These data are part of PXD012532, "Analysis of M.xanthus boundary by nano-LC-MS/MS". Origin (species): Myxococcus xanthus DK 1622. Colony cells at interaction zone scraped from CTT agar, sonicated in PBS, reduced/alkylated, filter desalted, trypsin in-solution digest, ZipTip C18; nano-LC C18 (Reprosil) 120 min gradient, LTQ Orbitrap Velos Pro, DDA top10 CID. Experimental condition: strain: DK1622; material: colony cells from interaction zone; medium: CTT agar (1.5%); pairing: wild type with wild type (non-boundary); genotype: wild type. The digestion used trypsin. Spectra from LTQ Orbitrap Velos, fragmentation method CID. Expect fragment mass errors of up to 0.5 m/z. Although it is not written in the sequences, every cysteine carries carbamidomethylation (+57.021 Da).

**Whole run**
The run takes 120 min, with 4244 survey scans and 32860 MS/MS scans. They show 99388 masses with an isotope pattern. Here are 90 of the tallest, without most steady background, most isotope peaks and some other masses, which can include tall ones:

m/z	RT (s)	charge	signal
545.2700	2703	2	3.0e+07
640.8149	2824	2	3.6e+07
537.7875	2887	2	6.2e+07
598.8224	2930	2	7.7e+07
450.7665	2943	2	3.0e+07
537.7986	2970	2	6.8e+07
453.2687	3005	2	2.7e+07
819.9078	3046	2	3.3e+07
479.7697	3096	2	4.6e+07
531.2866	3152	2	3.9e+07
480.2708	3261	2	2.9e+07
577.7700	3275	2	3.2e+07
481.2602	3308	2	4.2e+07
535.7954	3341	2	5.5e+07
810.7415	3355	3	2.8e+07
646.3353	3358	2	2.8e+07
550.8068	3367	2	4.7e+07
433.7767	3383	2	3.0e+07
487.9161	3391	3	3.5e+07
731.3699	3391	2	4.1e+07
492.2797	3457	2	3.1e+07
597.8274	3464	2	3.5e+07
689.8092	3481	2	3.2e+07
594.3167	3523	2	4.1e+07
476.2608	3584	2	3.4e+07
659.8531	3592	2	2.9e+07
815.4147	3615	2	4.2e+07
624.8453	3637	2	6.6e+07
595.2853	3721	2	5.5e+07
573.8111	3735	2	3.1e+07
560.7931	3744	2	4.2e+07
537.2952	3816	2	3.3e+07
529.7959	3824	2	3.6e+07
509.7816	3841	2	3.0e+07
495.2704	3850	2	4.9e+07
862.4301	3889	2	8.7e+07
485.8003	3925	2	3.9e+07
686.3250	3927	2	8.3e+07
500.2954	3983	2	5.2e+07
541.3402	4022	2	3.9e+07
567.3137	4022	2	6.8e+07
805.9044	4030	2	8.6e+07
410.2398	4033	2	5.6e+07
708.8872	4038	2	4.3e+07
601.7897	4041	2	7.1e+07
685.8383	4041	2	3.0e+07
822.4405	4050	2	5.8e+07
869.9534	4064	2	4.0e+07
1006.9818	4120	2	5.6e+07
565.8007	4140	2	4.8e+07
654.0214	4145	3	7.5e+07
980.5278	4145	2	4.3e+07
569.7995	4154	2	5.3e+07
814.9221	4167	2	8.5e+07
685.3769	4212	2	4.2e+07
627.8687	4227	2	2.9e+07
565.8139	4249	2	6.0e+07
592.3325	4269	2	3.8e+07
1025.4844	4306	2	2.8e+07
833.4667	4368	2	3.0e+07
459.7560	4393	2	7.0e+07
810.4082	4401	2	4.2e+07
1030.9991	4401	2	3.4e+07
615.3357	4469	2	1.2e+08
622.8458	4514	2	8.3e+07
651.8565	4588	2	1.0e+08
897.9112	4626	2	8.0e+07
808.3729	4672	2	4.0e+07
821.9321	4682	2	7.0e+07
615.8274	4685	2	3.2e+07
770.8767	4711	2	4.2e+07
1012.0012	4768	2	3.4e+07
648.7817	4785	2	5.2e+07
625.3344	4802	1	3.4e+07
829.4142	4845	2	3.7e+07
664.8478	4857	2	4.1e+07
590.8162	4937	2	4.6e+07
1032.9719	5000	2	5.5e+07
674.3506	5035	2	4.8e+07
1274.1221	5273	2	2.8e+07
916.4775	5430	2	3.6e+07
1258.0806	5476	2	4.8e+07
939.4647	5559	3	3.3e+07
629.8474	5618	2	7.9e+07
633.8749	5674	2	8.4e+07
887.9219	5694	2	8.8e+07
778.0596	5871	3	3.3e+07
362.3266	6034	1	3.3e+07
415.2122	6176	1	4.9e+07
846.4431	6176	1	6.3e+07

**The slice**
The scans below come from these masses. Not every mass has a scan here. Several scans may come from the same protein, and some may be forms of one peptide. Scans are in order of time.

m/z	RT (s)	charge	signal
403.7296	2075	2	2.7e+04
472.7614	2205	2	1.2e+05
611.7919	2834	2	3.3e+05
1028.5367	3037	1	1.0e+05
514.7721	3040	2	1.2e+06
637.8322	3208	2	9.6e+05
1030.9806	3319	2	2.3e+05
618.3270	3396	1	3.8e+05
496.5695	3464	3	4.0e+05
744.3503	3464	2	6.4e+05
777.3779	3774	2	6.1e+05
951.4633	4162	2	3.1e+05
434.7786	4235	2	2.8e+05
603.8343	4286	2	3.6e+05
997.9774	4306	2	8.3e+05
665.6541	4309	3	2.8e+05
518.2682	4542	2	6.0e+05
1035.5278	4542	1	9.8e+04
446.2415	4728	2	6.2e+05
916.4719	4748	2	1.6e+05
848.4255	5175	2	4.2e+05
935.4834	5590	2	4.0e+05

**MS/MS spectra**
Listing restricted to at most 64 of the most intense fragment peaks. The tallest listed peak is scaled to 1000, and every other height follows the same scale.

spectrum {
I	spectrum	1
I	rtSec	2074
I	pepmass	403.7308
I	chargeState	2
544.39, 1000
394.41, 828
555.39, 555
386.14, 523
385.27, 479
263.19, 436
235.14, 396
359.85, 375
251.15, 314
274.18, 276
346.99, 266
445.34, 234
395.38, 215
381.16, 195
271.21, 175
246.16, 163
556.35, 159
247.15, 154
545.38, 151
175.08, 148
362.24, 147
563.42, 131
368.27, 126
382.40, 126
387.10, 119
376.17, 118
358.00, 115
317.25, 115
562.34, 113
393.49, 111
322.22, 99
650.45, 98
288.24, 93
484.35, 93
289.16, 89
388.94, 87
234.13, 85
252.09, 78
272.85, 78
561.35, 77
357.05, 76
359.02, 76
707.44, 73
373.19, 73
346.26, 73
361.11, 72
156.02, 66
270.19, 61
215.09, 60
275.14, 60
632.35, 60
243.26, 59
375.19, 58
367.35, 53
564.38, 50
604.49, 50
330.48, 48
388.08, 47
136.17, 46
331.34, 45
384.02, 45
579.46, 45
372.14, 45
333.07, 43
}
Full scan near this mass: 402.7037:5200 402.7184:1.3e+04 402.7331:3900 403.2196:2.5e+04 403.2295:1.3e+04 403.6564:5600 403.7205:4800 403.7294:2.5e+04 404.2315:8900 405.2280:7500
Assignment: VYVQAAR (near certain)
Peak identities: 175.08: y1, 246.16: y2, 317.25: y3, 445.34: y4, 544.39: y5, 272.85: y5^2, 707.44: y6, 263.19: b2, 362.24: b3, 561.35: b5, 632.35: b6, 235.14: a2, 394.41: prec-H2O^2, 136.17: Imm-Y, 545.38: y5 13C

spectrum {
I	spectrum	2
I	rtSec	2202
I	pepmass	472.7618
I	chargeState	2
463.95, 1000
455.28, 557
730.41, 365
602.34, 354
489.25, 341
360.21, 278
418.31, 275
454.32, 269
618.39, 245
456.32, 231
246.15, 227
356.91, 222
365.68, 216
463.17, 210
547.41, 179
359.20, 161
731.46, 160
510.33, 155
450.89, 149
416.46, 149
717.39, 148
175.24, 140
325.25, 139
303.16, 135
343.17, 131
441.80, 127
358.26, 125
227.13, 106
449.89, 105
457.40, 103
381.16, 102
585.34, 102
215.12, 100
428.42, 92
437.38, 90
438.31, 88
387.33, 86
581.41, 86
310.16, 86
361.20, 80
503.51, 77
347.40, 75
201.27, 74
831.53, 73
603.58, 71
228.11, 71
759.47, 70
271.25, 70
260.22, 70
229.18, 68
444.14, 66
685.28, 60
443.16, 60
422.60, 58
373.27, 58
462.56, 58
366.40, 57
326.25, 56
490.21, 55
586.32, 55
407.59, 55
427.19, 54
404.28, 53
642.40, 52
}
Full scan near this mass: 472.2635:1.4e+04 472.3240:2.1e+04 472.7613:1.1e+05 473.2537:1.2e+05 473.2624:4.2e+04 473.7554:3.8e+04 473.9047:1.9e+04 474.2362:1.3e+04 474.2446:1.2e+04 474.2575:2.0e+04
Assignment: LTQIEGGAR (near certain)
Peak identities: 175.24: y1, 246.15: y2, 303.16: y3, 360.21: y4, 489.25: y5, 602.34: y6, 730.41: y7, 365.68: y7^2, 831.53: y8, 416.46: y8^2, 215.12: b2, 343.17: b3, 585.34: b5, 642.40: b6, 325.25: b3-H2O, 463.95: prec-H2O^2, 361.20: y4 13C, 490.21: y5 13C, 731.46: y7 13C

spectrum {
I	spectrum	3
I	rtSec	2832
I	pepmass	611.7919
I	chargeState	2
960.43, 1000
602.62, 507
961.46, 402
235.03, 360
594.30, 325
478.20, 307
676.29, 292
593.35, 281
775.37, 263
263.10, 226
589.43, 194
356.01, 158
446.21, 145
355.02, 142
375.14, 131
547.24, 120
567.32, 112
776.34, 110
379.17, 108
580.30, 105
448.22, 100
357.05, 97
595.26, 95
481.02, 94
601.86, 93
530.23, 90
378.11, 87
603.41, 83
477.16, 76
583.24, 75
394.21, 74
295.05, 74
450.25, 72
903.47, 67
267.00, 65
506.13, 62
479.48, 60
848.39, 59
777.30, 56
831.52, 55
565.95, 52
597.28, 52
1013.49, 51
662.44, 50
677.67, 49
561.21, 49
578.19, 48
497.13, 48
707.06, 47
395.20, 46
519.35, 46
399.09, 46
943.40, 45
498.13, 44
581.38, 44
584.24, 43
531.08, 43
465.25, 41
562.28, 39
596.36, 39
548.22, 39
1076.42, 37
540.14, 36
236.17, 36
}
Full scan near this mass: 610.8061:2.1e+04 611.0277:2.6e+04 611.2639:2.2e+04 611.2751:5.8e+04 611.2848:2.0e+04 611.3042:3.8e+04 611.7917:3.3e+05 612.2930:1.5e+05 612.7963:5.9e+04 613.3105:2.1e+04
Assignment: YVGQVDDAPMK (near certain)
Peak identities: 375.14: y3, 446.21: y4, 561.21: y5, 676.29: y6, 775.37: y7, 903.47: y8, 960.43: y9, 481.02: y9^2, 263.10: b2, 448.22: b4, 547.24: b5, 662.44: b6, 777.30: b7, 848.39: b8, 1076.42: b10, 379.17: y7-H2O^2, 943.40: y9-NH3, 235.03: a2, 530.23: b5-NH3 or y10^2, 602.62: prec-H2O^2, 548.22: b5 13C, 776.34: y7 13C, 961.46: y9 13C

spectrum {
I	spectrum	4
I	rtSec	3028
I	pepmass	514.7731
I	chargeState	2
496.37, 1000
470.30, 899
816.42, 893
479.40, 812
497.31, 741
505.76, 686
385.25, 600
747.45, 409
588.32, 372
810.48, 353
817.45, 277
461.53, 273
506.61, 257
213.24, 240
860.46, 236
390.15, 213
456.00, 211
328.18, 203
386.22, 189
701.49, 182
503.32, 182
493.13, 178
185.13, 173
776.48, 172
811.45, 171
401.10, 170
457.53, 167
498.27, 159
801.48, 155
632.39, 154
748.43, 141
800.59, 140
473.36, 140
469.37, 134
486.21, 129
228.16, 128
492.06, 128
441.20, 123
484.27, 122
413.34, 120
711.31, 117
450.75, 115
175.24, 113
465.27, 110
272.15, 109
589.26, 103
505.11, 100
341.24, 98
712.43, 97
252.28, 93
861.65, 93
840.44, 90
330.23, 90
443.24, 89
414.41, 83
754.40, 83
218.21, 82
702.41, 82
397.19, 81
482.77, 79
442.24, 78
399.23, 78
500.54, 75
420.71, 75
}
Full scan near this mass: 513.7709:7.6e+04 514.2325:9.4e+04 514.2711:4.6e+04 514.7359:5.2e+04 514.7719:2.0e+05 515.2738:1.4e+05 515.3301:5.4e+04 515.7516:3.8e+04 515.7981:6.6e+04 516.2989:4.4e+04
Assignment: VLDLDSNPR (near certain)
Peak identities: 175.24: y1, 272.15: y2, 386.22: y3, 473.36: y4, 588.32: y5, 701.49: y6, 816.42: y7, 465.27: y8^2, 213.24: b2, 328.18: b3, 185.13: a2, 505.76: prec-H2O^2, 589.26: y5 13C, 702.41: y6 13C, 817.45: y7 13C

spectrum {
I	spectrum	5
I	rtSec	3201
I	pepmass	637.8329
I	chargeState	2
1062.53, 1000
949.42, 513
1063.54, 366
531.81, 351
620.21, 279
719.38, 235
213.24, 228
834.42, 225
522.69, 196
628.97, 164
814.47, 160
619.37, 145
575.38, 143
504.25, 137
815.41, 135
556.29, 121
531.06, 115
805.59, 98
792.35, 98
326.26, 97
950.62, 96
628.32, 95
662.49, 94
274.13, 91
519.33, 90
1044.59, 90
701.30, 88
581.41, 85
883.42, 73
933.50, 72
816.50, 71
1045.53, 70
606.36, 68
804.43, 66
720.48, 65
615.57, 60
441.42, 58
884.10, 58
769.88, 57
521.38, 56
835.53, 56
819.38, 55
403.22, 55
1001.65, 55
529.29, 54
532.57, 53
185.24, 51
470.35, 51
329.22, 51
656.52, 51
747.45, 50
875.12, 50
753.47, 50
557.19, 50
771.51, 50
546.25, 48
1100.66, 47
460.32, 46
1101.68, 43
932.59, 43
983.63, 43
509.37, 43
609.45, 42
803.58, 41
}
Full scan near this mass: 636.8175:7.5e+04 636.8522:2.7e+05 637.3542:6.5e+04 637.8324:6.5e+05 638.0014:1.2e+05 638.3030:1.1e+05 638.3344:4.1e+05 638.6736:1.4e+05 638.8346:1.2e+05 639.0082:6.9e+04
Assignment: IVLDDGSATEVR (near certain)
Peak identities: 274.13: y2, 403.22: y3, 504.25: y4, 575.38: y5, 662.49: y6, 719.38: y7, 834.42: y8, 949.42: y9, 1062.53: y10, 531.81: y10^2, 581.41: y11^2, 213.24: b2, 326.26: b3, 441.42: b4, 556.29: b5, 771.51: b8, 1100.66: b11, 701.30: y7-H2O, 1044.59: y10-H2O, 753.47: b8-H2O, 983.63: b10-H2O, 185.24: a2, 628.97: prec-H2O^2, 557.19: b5 13C, 720.48: y7 13C, 835.53: y8 13C, 950.62: y9 13C, 1063.54: y10 13C

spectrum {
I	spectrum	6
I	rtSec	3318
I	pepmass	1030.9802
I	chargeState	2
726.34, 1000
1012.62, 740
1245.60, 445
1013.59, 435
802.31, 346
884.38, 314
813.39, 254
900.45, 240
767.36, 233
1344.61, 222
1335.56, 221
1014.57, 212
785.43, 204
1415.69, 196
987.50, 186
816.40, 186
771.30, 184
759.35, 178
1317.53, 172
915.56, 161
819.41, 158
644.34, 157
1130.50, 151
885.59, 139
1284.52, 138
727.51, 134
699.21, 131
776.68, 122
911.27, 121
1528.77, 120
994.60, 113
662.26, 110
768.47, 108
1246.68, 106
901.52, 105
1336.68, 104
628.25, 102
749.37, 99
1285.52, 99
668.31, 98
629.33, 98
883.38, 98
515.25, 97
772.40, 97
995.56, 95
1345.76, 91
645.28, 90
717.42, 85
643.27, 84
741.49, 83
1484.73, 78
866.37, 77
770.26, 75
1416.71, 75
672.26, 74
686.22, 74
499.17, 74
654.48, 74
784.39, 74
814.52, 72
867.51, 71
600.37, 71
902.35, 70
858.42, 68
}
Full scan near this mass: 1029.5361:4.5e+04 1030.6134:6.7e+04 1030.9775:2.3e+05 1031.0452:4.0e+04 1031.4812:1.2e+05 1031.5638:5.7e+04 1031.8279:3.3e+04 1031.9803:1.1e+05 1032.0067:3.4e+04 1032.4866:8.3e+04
Assignment: ECSGVLAVDTESSPPGQTAR (near certain)
Peak identities: 629.33: y6, 726.34: y7, 813.39: y8, 900.45: y9, 1130.50: y11, 1245.60: y12, 1344.61: y13, 1415.69: y14, 1528.77: y15, 717.42: b7, 816.40: b8, 1335.56: b13, 883.38: y9-NH3, 628.25: b6-H2O, 699.21: b7-H2O, 1317.53: b13-H2O, 727.51: y7 13C, 901.52: y9 13C, 1246.68: y12 13C, 1336.68: b13 13C, 1345.76: y13 13C, 1416.71: y14 13C

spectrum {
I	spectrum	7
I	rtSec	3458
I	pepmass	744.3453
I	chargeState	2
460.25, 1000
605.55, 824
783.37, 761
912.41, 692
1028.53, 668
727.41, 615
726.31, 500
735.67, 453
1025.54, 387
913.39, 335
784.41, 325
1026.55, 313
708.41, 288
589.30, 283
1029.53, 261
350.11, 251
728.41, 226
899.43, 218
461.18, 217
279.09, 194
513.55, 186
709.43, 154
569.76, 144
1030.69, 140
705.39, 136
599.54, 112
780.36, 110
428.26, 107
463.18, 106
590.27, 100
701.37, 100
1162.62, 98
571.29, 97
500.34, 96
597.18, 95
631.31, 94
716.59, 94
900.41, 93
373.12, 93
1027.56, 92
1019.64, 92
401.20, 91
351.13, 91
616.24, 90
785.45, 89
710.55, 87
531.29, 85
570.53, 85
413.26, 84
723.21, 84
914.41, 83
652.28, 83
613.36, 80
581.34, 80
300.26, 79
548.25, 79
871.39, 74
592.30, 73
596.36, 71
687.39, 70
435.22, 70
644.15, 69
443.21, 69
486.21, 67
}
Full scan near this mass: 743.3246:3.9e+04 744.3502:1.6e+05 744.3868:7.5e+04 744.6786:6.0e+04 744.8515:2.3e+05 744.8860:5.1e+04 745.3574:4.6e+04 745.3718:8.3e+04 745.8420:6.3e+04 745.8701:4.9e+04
Assignment: YDALLEGHEPGMR (very likely)
Peak identities: 460.25: y4, 589.30: y5, 726.31: y6, 783.37: y7, 912.41: y8, 1025.54: y9, 513.55: y9^2, 569.76: y10^2, 605.55: y11^2, 279.09: b2, 350.11: b3, 463.18: b4, 705.39: b6, 899.43: b8, 1028.53: b9, 443.21: y4-NH3, 571.29: y5-H2O, 596.36: y11-H2O^2, 687.39: b6-H2O, 435.22: a4, 548.25: a5, 871.39: a8, 735.67: prec-H2O^2, 461.18: y4 13C, 590.27: y5 13C, 784.41: y7 13C, 900.41: b8 13C, 913.39: y8 13C, 1026.55: y9 13C, 1029.53: b9 13C

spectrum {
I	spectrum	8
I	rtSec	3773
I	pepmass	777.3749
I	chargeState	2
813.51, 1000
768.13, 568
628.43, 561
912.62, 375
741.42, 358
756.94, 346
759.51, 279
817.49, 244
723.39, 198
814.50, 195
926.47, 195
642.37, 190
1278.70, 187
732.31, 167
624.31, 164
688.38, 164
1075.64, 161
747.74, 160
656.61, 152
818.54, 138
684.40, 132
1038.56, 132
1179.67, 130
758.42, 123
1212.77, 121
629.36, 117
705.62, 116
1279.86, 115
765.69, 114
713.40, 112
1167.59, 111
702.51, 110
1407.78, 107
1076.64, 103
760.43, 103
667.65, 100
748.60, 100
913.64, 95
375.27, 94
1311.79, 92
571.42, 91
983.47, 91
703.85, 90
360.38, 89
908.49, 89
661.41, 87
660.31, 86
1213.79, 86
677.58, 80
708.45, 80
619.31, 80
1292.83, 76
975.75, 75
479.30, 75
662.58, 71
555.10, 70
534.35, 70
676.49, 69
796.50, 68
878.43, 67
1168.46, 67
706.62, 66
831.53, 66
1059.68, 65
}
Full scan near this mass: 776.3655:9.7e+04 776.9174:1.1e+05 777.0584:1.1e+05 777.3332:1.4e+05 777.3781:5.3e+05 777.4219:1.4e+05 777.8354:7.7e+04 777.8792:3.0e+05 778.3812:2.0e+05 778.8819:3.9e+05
Assignment: SFDEYVGQGPVVEK (near certain)
Peak identities: 375.27: y3, 571.42: y5, 628.43: y6, 813.51: y8, 912.62: y9, 1075.64: y10, 479.30: b4, 642.37: b5, 741.42: b6, 926.47: b8, 983.47: b9, 1179.67: b11, 1278.70: b12, 1407.78: b13, 796.50: y8-NH3, 624.31: b5-H2O, 723.39: b6-H2O, 908.49: b8-H2O, 713.40: a6, 768.13: prec-H2O^2, 629.36: y6 13C, 814.50: y8 13C, 913.64: y9 13C, 1076.64: y10 13C, 1279.86: b12 13C

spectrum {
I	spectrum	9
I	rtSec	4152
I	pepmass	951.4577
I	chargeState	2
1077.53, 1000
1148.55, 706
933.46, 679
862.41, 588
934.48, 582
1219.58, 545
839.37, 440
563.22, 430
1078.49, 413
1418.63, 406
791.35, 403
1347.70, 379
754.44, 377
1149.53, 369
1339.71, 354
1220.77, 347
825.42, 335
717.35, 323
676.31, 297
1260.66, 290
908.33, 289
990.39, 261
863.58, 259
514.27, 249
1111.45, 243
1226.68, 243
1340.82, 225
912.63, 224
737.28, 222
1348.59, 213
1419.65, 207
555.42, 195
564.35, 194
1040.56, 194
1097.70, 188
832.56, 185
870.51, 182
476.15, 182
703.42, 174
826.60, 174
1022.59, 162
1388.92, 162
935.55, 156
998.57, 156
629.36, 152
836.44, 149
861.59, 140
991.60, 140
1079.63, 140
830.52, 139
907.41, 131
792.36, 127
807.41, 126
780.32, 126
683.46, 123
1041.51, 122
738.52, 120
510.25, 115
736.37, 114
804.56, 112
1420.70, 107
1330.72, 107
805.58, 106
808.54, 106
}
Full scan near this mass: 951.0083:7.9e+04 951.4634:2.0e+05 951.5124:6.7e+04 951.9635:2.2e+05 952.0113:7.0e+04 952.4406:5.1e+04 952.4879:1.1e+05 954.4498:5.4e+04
Assignment: LGEALAQAASQADLSDDAR (near certain)
Peak identities: 476.15: y4, 563.22: y5, 676.31: y6, 791.35: y7, 862.41: y8, 990.39: y9, 1077.53: y10, 1148.55: y11, 1219.58: y12, 1347.70: y13, 1418.63: y14, 555.42: b6, 683.46: b7, 754.44: b8, 825.42: b9, 912.63: b10, 1040.56: b11, 1111.45: b12, 1226.68: b13, 1339.71: b14, 736.37: b8-H2O, 807.41: b9-H2O, 1022.59: b11-H2O, 564.35: y5 13C, 792.36: y7 13C, 826.60: b9 13C, 863.58: y8 13C, 1041.51: b11 13C, 1078.49: y10 13C, 1149.53: y11 13C, 1220.77: y12 13C, 1340.82: b14 13C, 1348.59: y13 13C, 1419.65: y14 13C

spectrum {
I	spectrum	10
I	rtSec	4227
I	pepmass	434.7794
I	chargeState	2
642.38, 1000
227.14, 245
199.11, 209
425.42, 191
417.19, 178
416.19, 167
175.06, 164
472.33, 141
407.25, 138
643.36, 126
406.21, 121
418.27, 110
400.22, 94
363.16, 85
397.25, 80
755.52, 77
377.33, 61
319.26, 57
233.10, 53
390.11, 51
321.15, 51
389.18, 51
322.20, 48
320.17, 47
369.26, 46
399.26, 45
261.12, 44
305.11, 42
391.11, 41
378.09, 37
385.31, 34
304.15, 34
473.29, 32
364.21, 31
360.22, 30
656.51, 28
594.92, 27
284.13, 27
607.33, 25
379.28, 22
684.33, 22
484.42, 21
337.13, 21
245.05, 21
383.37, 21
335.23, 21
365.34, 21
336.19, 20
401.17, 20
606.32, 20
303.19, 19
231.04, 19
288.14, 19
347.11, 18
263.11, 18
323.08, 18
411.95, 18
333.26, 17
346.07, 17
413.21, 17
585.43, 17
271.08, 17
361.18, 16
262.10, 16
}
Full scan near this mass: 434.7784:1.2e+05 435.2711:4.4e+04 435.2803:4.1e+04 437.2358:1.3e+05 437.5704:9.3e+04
Assignment: ILGIPLDK (near certain)
Peak identities: 472.33: y4, 642.38: y6, 755.52: y7, 227.14: b2, 284.13: b3, 397.25: b4, 607.33: b6, 199.11: a2, 473.29: y4 13C, 643.36: y6 13C

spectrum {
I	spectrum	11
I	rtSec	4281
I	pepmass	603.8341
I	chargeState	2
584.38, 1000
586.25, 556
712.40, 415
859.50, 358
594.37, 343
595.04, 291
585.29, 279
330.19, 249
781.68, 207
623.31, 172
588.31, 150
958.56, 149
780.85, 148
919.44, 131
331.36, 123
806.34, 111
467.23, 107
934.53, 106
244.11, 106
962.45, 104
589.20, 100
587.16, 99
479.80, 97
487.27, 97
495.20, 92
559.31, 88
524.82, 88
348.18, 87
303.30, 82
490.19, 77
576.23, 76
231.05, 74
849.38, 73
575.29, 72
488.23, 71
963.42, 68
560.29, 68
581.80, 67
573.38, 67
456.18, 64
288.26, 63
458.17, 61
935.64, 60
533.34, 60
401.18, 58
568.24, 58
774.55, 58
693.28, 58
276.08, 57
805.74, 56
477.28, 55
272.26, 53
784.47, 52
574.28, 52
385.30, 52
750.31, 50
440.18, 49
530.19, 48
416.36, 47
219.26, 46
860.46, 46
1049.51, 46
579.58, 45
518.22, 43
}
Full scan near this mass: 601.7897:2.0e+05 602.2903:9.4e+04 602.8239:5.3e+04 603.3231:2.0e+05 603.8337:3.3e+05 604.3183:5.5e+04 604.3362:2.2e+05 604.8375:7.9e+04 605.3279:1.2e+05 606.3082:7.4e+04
Assignment: FTVFQPALQR (near certain)
Peak identities: 303.30: y2, 416.36: y3, 487.27: y4, 584.38: y5, 712.40: y6, 859.50: y7, 958.56: y8, 479.80: y8^2, 348.18: b3, 495.20: b4, 623.31: b5, 231.05: b2-H2O, 330.19: b3-H2O, 477.28: b4-H2O, 467.23: a4, 594.37: prec-H2O^2, 585.29: y5 13C, 860.46: y7 13C

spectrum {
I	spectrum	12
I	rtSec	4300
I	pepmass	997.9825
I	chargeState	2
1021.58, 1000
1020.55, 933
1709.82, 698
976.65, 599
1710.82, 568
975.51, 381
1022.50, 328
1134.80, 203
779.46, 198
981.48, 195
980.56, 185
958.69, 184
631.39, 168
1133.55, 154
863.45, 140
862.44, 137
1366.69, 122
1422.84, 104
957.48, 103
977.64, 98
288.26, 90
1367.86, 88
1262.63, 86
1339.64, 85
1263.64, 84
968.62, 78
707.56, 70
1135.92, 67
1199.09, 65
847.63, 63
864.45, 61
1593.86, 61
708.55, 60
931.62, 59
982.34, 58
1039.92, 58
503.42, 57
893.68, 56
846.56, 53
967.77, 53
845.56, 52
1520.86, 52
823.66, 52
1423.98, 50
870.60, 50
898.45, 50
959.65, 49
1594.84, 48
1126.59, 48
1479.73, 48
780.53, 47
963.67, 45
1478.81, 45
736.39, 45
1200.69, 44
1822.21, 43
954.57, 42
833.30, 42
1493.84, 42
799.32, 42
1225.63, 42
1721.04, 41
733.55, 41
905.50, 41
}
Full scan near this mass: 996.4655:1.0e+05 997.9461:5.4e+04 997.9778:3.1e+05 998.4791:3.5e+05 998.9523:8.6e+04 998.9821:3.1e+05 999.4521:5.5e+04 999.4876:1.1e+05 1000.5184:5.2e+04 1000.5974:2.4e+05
Assignment: FAIADSQEIPTDCASLTR (toss-up)
Peak identities: 707.56: y6, 1020.55: y9, 1133.55: y10, 1262.63: y11, 733.55: b7, 862.44: b8, 975.51: b9, 905.50: y8-H2O, 957.48: b9-H2O, 1263.64: y11 13C

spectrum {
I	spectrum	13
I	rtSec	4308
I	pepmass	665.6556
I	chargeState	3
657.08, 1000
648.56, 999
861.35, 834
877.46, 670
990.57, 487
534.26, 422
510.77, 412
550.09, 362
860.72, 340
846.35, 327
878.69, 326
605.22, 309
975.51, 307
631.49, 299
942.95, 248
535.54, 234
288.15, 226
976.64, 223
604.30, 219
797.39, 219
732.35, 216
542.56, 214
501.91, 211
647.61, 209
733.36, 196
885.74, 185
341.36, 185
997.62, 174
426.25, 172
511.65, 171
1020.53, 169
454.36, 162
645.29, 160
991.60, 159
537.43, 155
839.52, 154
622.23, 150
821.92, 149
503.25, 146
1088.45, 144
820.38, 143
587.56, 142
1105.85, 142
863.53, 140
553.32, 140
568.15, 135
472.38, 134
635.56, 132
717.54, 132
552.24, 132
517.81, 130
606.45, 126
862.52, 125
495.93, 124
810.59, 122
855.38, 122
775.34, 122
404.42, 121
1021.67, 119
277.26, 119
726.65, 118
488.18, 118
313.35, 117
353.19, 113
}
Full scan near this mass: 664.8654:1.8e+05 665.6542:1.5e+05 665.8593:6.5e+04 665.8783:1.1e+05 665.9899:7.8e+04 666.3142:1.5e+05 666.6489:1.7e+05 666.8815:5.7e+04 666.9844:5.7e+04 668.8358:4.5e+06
Assignment: FAIADSQEIPTDCASLTR (very likely)
Peak identities: 1020.53: y9, 510.77: y9^2, 605.22: b6, 975.51: b9, 488.18: b9^2, 587.56: b11^2, 860.72: b16^2, 976.64: b9 13C, 1021.67: y9 13C

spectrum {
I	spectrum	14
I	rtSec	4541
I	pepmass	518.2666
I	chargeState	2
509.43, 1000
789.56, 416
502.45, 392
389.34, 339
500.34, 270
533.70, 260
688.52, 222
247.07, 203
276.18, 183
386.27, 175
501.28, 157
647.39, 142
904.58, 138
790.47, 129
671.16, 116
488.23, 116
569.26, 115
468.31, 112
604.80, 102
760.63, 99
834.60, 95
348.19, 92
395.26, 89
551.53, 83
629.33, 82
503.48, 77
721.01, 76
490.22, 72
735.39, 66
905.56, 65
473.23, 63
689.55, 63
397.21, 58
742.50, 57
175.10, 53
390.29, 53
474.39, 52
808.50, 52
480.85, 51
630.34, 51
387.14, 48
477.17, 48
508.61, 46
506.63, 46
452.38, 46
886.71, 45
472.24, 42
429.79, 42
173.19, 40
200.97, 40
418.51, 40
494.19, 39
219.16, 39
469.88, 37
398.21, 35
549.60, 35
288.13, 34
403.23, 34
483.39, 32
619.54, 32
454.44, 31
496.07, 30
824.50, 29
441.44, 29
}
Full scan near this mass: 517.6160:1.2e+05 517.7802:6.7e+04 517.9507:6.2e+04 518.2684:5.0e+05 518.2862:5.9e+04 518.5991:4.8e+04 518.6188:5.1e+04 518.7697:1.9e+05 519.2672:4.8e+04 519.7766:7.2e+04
Assignment: MDTWLLTR (near certain)
Peak identities: 175.10: y1, 276.18: y2, 389.34: y3, 502.45: y4, 688.52: y5, 789.56: y6, 395.26: y6^2, 904.58: y7, 247.07: b2, 348.19: b3, 647.39: b5, 386.27: y6-H2O^2, 629.33: b5-H2O, 742.50: b6-H2O, 219.16: a2, 509.43: prec-H2O^2, 390.29: y3 13C, 503.48: y4 13C, 689.55: y5 13C, 790.47: y6 13C, 905.56: y7 13C

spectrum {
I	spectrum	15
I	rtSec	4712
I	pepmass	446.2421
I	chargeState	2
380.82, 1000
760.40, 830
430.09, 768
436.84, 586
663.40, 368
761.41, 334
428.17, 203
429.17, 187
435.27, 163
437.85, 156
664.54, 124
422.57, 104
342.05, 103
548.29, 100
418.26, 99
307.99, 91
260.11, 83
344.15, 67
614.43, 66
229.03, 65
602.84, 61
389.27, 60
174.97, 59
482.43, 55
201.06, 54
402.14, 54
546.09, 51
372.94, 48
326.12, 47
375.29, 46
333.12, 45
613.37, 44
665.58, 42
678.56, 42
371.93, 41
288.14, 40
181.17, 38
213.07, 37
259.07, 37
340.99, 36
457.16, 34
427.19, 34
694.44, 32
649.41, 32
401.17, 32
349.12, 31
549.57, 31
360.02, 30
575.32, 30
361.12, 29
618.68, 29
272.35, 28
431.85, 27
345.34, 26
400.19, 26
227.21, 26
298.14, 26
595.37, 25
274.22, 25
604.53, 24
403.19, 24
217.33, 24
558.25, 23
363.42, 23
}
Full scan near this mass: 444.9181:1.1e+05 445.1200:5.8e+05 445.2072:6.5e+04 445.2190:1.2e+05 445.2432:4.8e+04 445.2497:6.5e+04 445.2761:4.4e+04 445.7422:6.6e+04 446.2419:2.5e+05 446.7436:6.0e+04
Assignment: MPDLFLR (near certain)
Peak identities: 288.14: y2, 435.27: y3, 548.29: y4, 663.40: y5, 760.40: y6, 380.82: y6^2, 229.03: b2, 344.15: b3, 457.16: b4, 418.26: y3-NH3, 326.12: b3-H2O, 201.06: a2, 436.84: prec-H2O^2, 664.54: y5 13C, 761.41: y6 13C

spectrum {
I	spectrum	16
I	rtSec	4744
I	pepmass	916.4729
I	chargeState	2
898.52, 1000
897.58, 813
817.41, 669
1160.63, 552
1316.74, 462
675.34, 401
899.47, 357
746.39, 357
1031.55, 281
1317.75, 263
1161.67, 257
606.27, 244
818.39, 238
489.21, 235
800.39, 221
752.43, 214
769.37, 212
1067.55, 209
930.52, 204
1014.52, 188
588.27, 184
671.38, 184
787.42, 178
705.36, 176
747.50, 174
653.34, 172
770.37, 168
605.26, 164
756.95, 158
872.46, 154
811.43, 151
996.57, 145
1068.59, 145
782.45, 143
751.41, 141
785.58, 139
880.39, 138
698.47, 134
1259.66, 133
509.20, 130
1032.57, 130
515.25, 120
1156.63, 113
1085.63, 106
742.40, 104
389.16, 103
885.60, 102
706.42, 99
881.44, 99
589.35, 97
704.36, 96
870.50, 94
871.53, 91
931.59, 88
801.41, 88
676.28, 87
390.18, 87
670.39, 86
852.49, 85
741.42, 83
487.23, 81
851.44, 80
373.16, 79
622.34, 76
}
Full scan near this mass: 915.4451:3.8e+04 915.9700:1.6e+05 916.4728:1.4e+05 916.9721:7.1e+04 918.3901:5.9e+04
Assignment: FGGGPVGVETIAASVGEQR as its M+1 isotope (near certain)
Peak identities: 489.21: y4, 588.27: y5, 675.34: y6, 746.39: y7, 817.41: y8, 930.52: y9, 1031.55: y10, 1160.63: y11, 1259.66: y12, 1316.74: y13, 756.95: y15^2, 785.58: y16^2, 515.25: b6, 671.38: b8, 800.39: b9, 1014.52: b11, 1085.63: b12, 1156.63: b13, 653.34: b8-H2O, 782.45: b9-H2O, 996.57: b11-H2O, 1067.55: b12-H2O, 487.23: a6, 676.28: y6 13C, 747.50: y7 13C, 801.41: b9 13C, 818.39: y8 13C, 931.59: y9 13C, 1032.57: y10 13C, 1068.59: b12-H2O 13C, 1161.67: y11 13C, 1317.75: y13 13C

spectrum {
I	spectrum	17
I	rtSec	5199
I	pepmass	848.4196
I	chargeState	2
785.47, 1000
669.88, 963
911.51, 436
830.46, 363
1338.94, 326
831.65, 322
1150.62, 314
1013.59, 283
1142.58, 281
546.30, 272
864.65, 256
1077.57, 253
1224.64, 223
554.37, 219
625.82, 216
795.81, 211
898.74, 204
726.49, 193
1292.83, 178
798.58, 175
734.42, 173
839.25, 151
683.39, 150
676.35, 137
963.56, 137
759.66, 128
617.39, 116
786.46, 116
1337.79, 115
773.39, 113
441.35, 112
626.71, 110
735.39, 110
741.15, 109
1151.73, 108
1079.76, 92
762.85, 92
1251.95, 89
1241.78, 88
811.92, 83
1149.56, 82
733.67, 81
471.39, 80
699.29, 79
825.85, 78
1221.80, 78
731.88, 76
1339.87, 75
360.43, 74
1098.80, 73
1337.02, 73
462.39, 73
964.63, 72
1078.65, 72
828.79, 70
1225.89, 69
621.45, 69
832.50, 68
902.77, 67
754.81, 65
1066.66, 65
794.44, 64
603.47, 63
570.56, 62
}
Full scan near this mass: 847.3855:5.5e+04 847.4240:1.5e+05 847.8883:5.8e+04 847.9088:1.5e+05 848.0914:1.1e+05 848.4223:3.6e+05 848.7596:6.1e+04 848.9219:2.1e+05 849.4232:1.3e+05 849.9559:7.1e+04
Assignment: DELPVEDLPAAWNAR (near certain)
Peak identities: 360.43: y3, 546.30: y4, 617.39: y5, 785.47: y7, 1013.59: y9, 1142.58: y10, 1241.78: y11, 621.45: y11^2, 1338.94: y12, 669.88: y12^2, 726.49: y13^2, 554.37: b5, 683.39: b6, 911.51: b8, 1150.62: b11, 1224.64: y11-NH3, 786.46: y7 13C, 1151.73: b11 13C, 1339.87: y12 13C

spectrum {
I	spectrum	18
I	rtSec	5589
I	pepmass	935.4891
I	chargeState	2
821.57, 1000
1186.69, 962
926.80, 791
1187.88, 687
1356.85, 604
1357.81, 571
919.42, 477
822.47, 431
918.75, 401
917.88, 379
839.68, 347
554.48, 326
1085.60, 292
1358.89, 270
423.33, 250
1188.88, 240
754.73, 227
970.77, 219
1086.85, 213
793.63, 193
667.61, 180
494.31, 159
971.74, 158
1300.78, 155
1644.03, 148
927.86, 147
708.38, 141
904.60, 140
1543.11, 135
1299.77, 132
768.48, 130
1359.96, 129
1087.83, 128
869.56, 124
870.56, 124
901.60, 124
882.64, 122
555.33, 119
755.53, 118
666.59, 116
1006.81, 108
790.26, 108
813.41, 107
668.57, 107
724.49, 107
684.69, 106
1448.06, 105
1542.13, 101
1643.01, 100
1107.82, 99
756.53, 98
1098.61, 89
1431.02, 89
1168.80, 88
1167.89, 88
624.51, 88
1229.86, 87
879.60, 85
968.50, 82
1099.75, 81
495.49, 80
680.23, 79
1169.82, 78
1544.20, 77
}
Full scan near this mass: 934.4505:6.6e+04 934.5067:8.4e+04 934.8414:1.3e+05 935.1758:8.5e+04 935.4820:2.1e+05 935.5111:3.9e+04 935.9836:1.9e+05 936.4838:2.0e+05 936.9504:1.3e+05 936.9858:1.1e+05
Assignment: QVTGQGLTDTDFLAYLK (near certain)
Peak identities: 423.33: y3, 494.31: y4, 754.73: y6, 869.56: y7, 970.77: y8, 1085.60: y9, 1186.69: y10, 1299.77: y11, 1356.85: y12, 1643.01: y15, 684.69: b7, 554.48: b6-NH3, 666.59: b7-H2O, 667.61: b7-NH3, 768.48: b8-NH3, 882.64: b9-H2O, 1098.61: b11-H2O, 926.80: prec-H2O^2, 555.33: b6-NH3 13C, 755.53: y6 13C, 971.74: y8 13C, 1187.88: y10 13C, 1357.81: y12 13C

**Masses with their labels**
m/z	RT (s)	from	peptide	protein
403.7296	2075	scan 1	VYVQAAR	ruvB
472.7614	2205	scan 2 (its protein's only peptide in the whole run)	LTQIEGGAR	Uncharacterized protein (Q1DBS0) (rests on one peptide)
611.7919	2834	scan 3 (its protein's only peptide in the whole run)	YVGQVDDAPMK	Lipoprotein (Q1D8T4) (rests on one peptide)
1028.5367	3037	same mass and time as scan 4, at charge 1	VLDLDSNPR	Lipoprotein (Q1D7R7)
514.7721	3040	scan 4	VLDLDSNPR	Lipoprotein (Q1D7R7)
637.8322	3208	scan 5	IVLDDGSATEVR	Lipoprotein (Q1D7R7)
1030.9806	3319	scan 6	ECSGVLAVDTESSPPGQTAR	Lipoprotein (Q1D7R7)
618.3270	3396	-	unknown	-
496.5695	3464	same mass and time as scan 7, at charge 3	YDALLEGHEPGMR	Metal-dependent carboxypeptidase (Q1CZQ0)
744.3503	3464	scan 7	YDALLEGHEPGMR	Metal-dependent carboxypeptidase (Q1CZQ0)
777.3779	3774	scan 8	SFDEYVGQGPVVEK	ruvB
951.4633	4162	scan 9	LGEALAQAASQADLSDDAR	Metal-dependent carboxypeptidase (Q1CZQ0)
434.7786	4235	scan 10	ILGIPLDK	ruvB
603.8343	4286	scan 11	FTVFQPALQR	Metal-dependent carboxypeptidase (Q1CZQ0)
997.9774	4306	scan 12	FAIADSQEIPTDCASLTR (uncertain)	Lipoprotein (Q1D7R7), if the peptide is right
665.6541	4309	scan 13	FAIADSQEIPTDCASLTR	Lipoprotein (Q1D7R7)
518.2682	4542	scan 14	MDTWLLTR	Metal-dependent carboxypeptidase (Q1CZQ0)
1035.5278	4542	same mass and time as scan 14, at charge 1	MDTWLLTR	Metal-dependent carboxypeptidase (Q1CZQ0)
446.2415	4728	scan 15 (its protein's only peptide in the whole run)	MPDLFLR	Monovalent cation/proton antiporter, MnhG/PhaG family (Q1D5M9) (rests on one peptide)
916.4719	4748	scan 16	FGGGPVGVETIAASVGEQR as its M+1 isotope	ruvB
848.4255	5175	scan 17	DELPVEDLPAAWNAR	Metal-dependent carboxypeptidase (Q1CZQ0)
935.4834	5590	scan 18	QVTGQGLTDTDFLAYLK	Metal-dependent carboxypeptidase (Q1CZQ0)

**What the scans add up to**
- Scans 1, 8, 10 and 16: 4 peptides of Holliday junction branch migration complex subunit RuvB (ruvB, Q1D2J8). These scans cover residues 29-42, 45-51, 201-208 and 278-296 of its 343 residues.
- Scans 4, 5, 6 and 13: 4 peptides of Lipoprotein (MXAN_3103, Q1D7R7). These scans cover residues 62-70, 309-328, 358-369 and 515-532 of its 694 residues. Scan 12 may belong here too.
- Scans 7, 9, 11, 14, 17 and 18: 6 peptides of Metal-dependent carboxypeptidase (MXAN_5988, Q1CZQ0). These scans cover residues 5-12, 62-80, 124-133, 152-164, 371-385 and 474-490 of its 501 residues.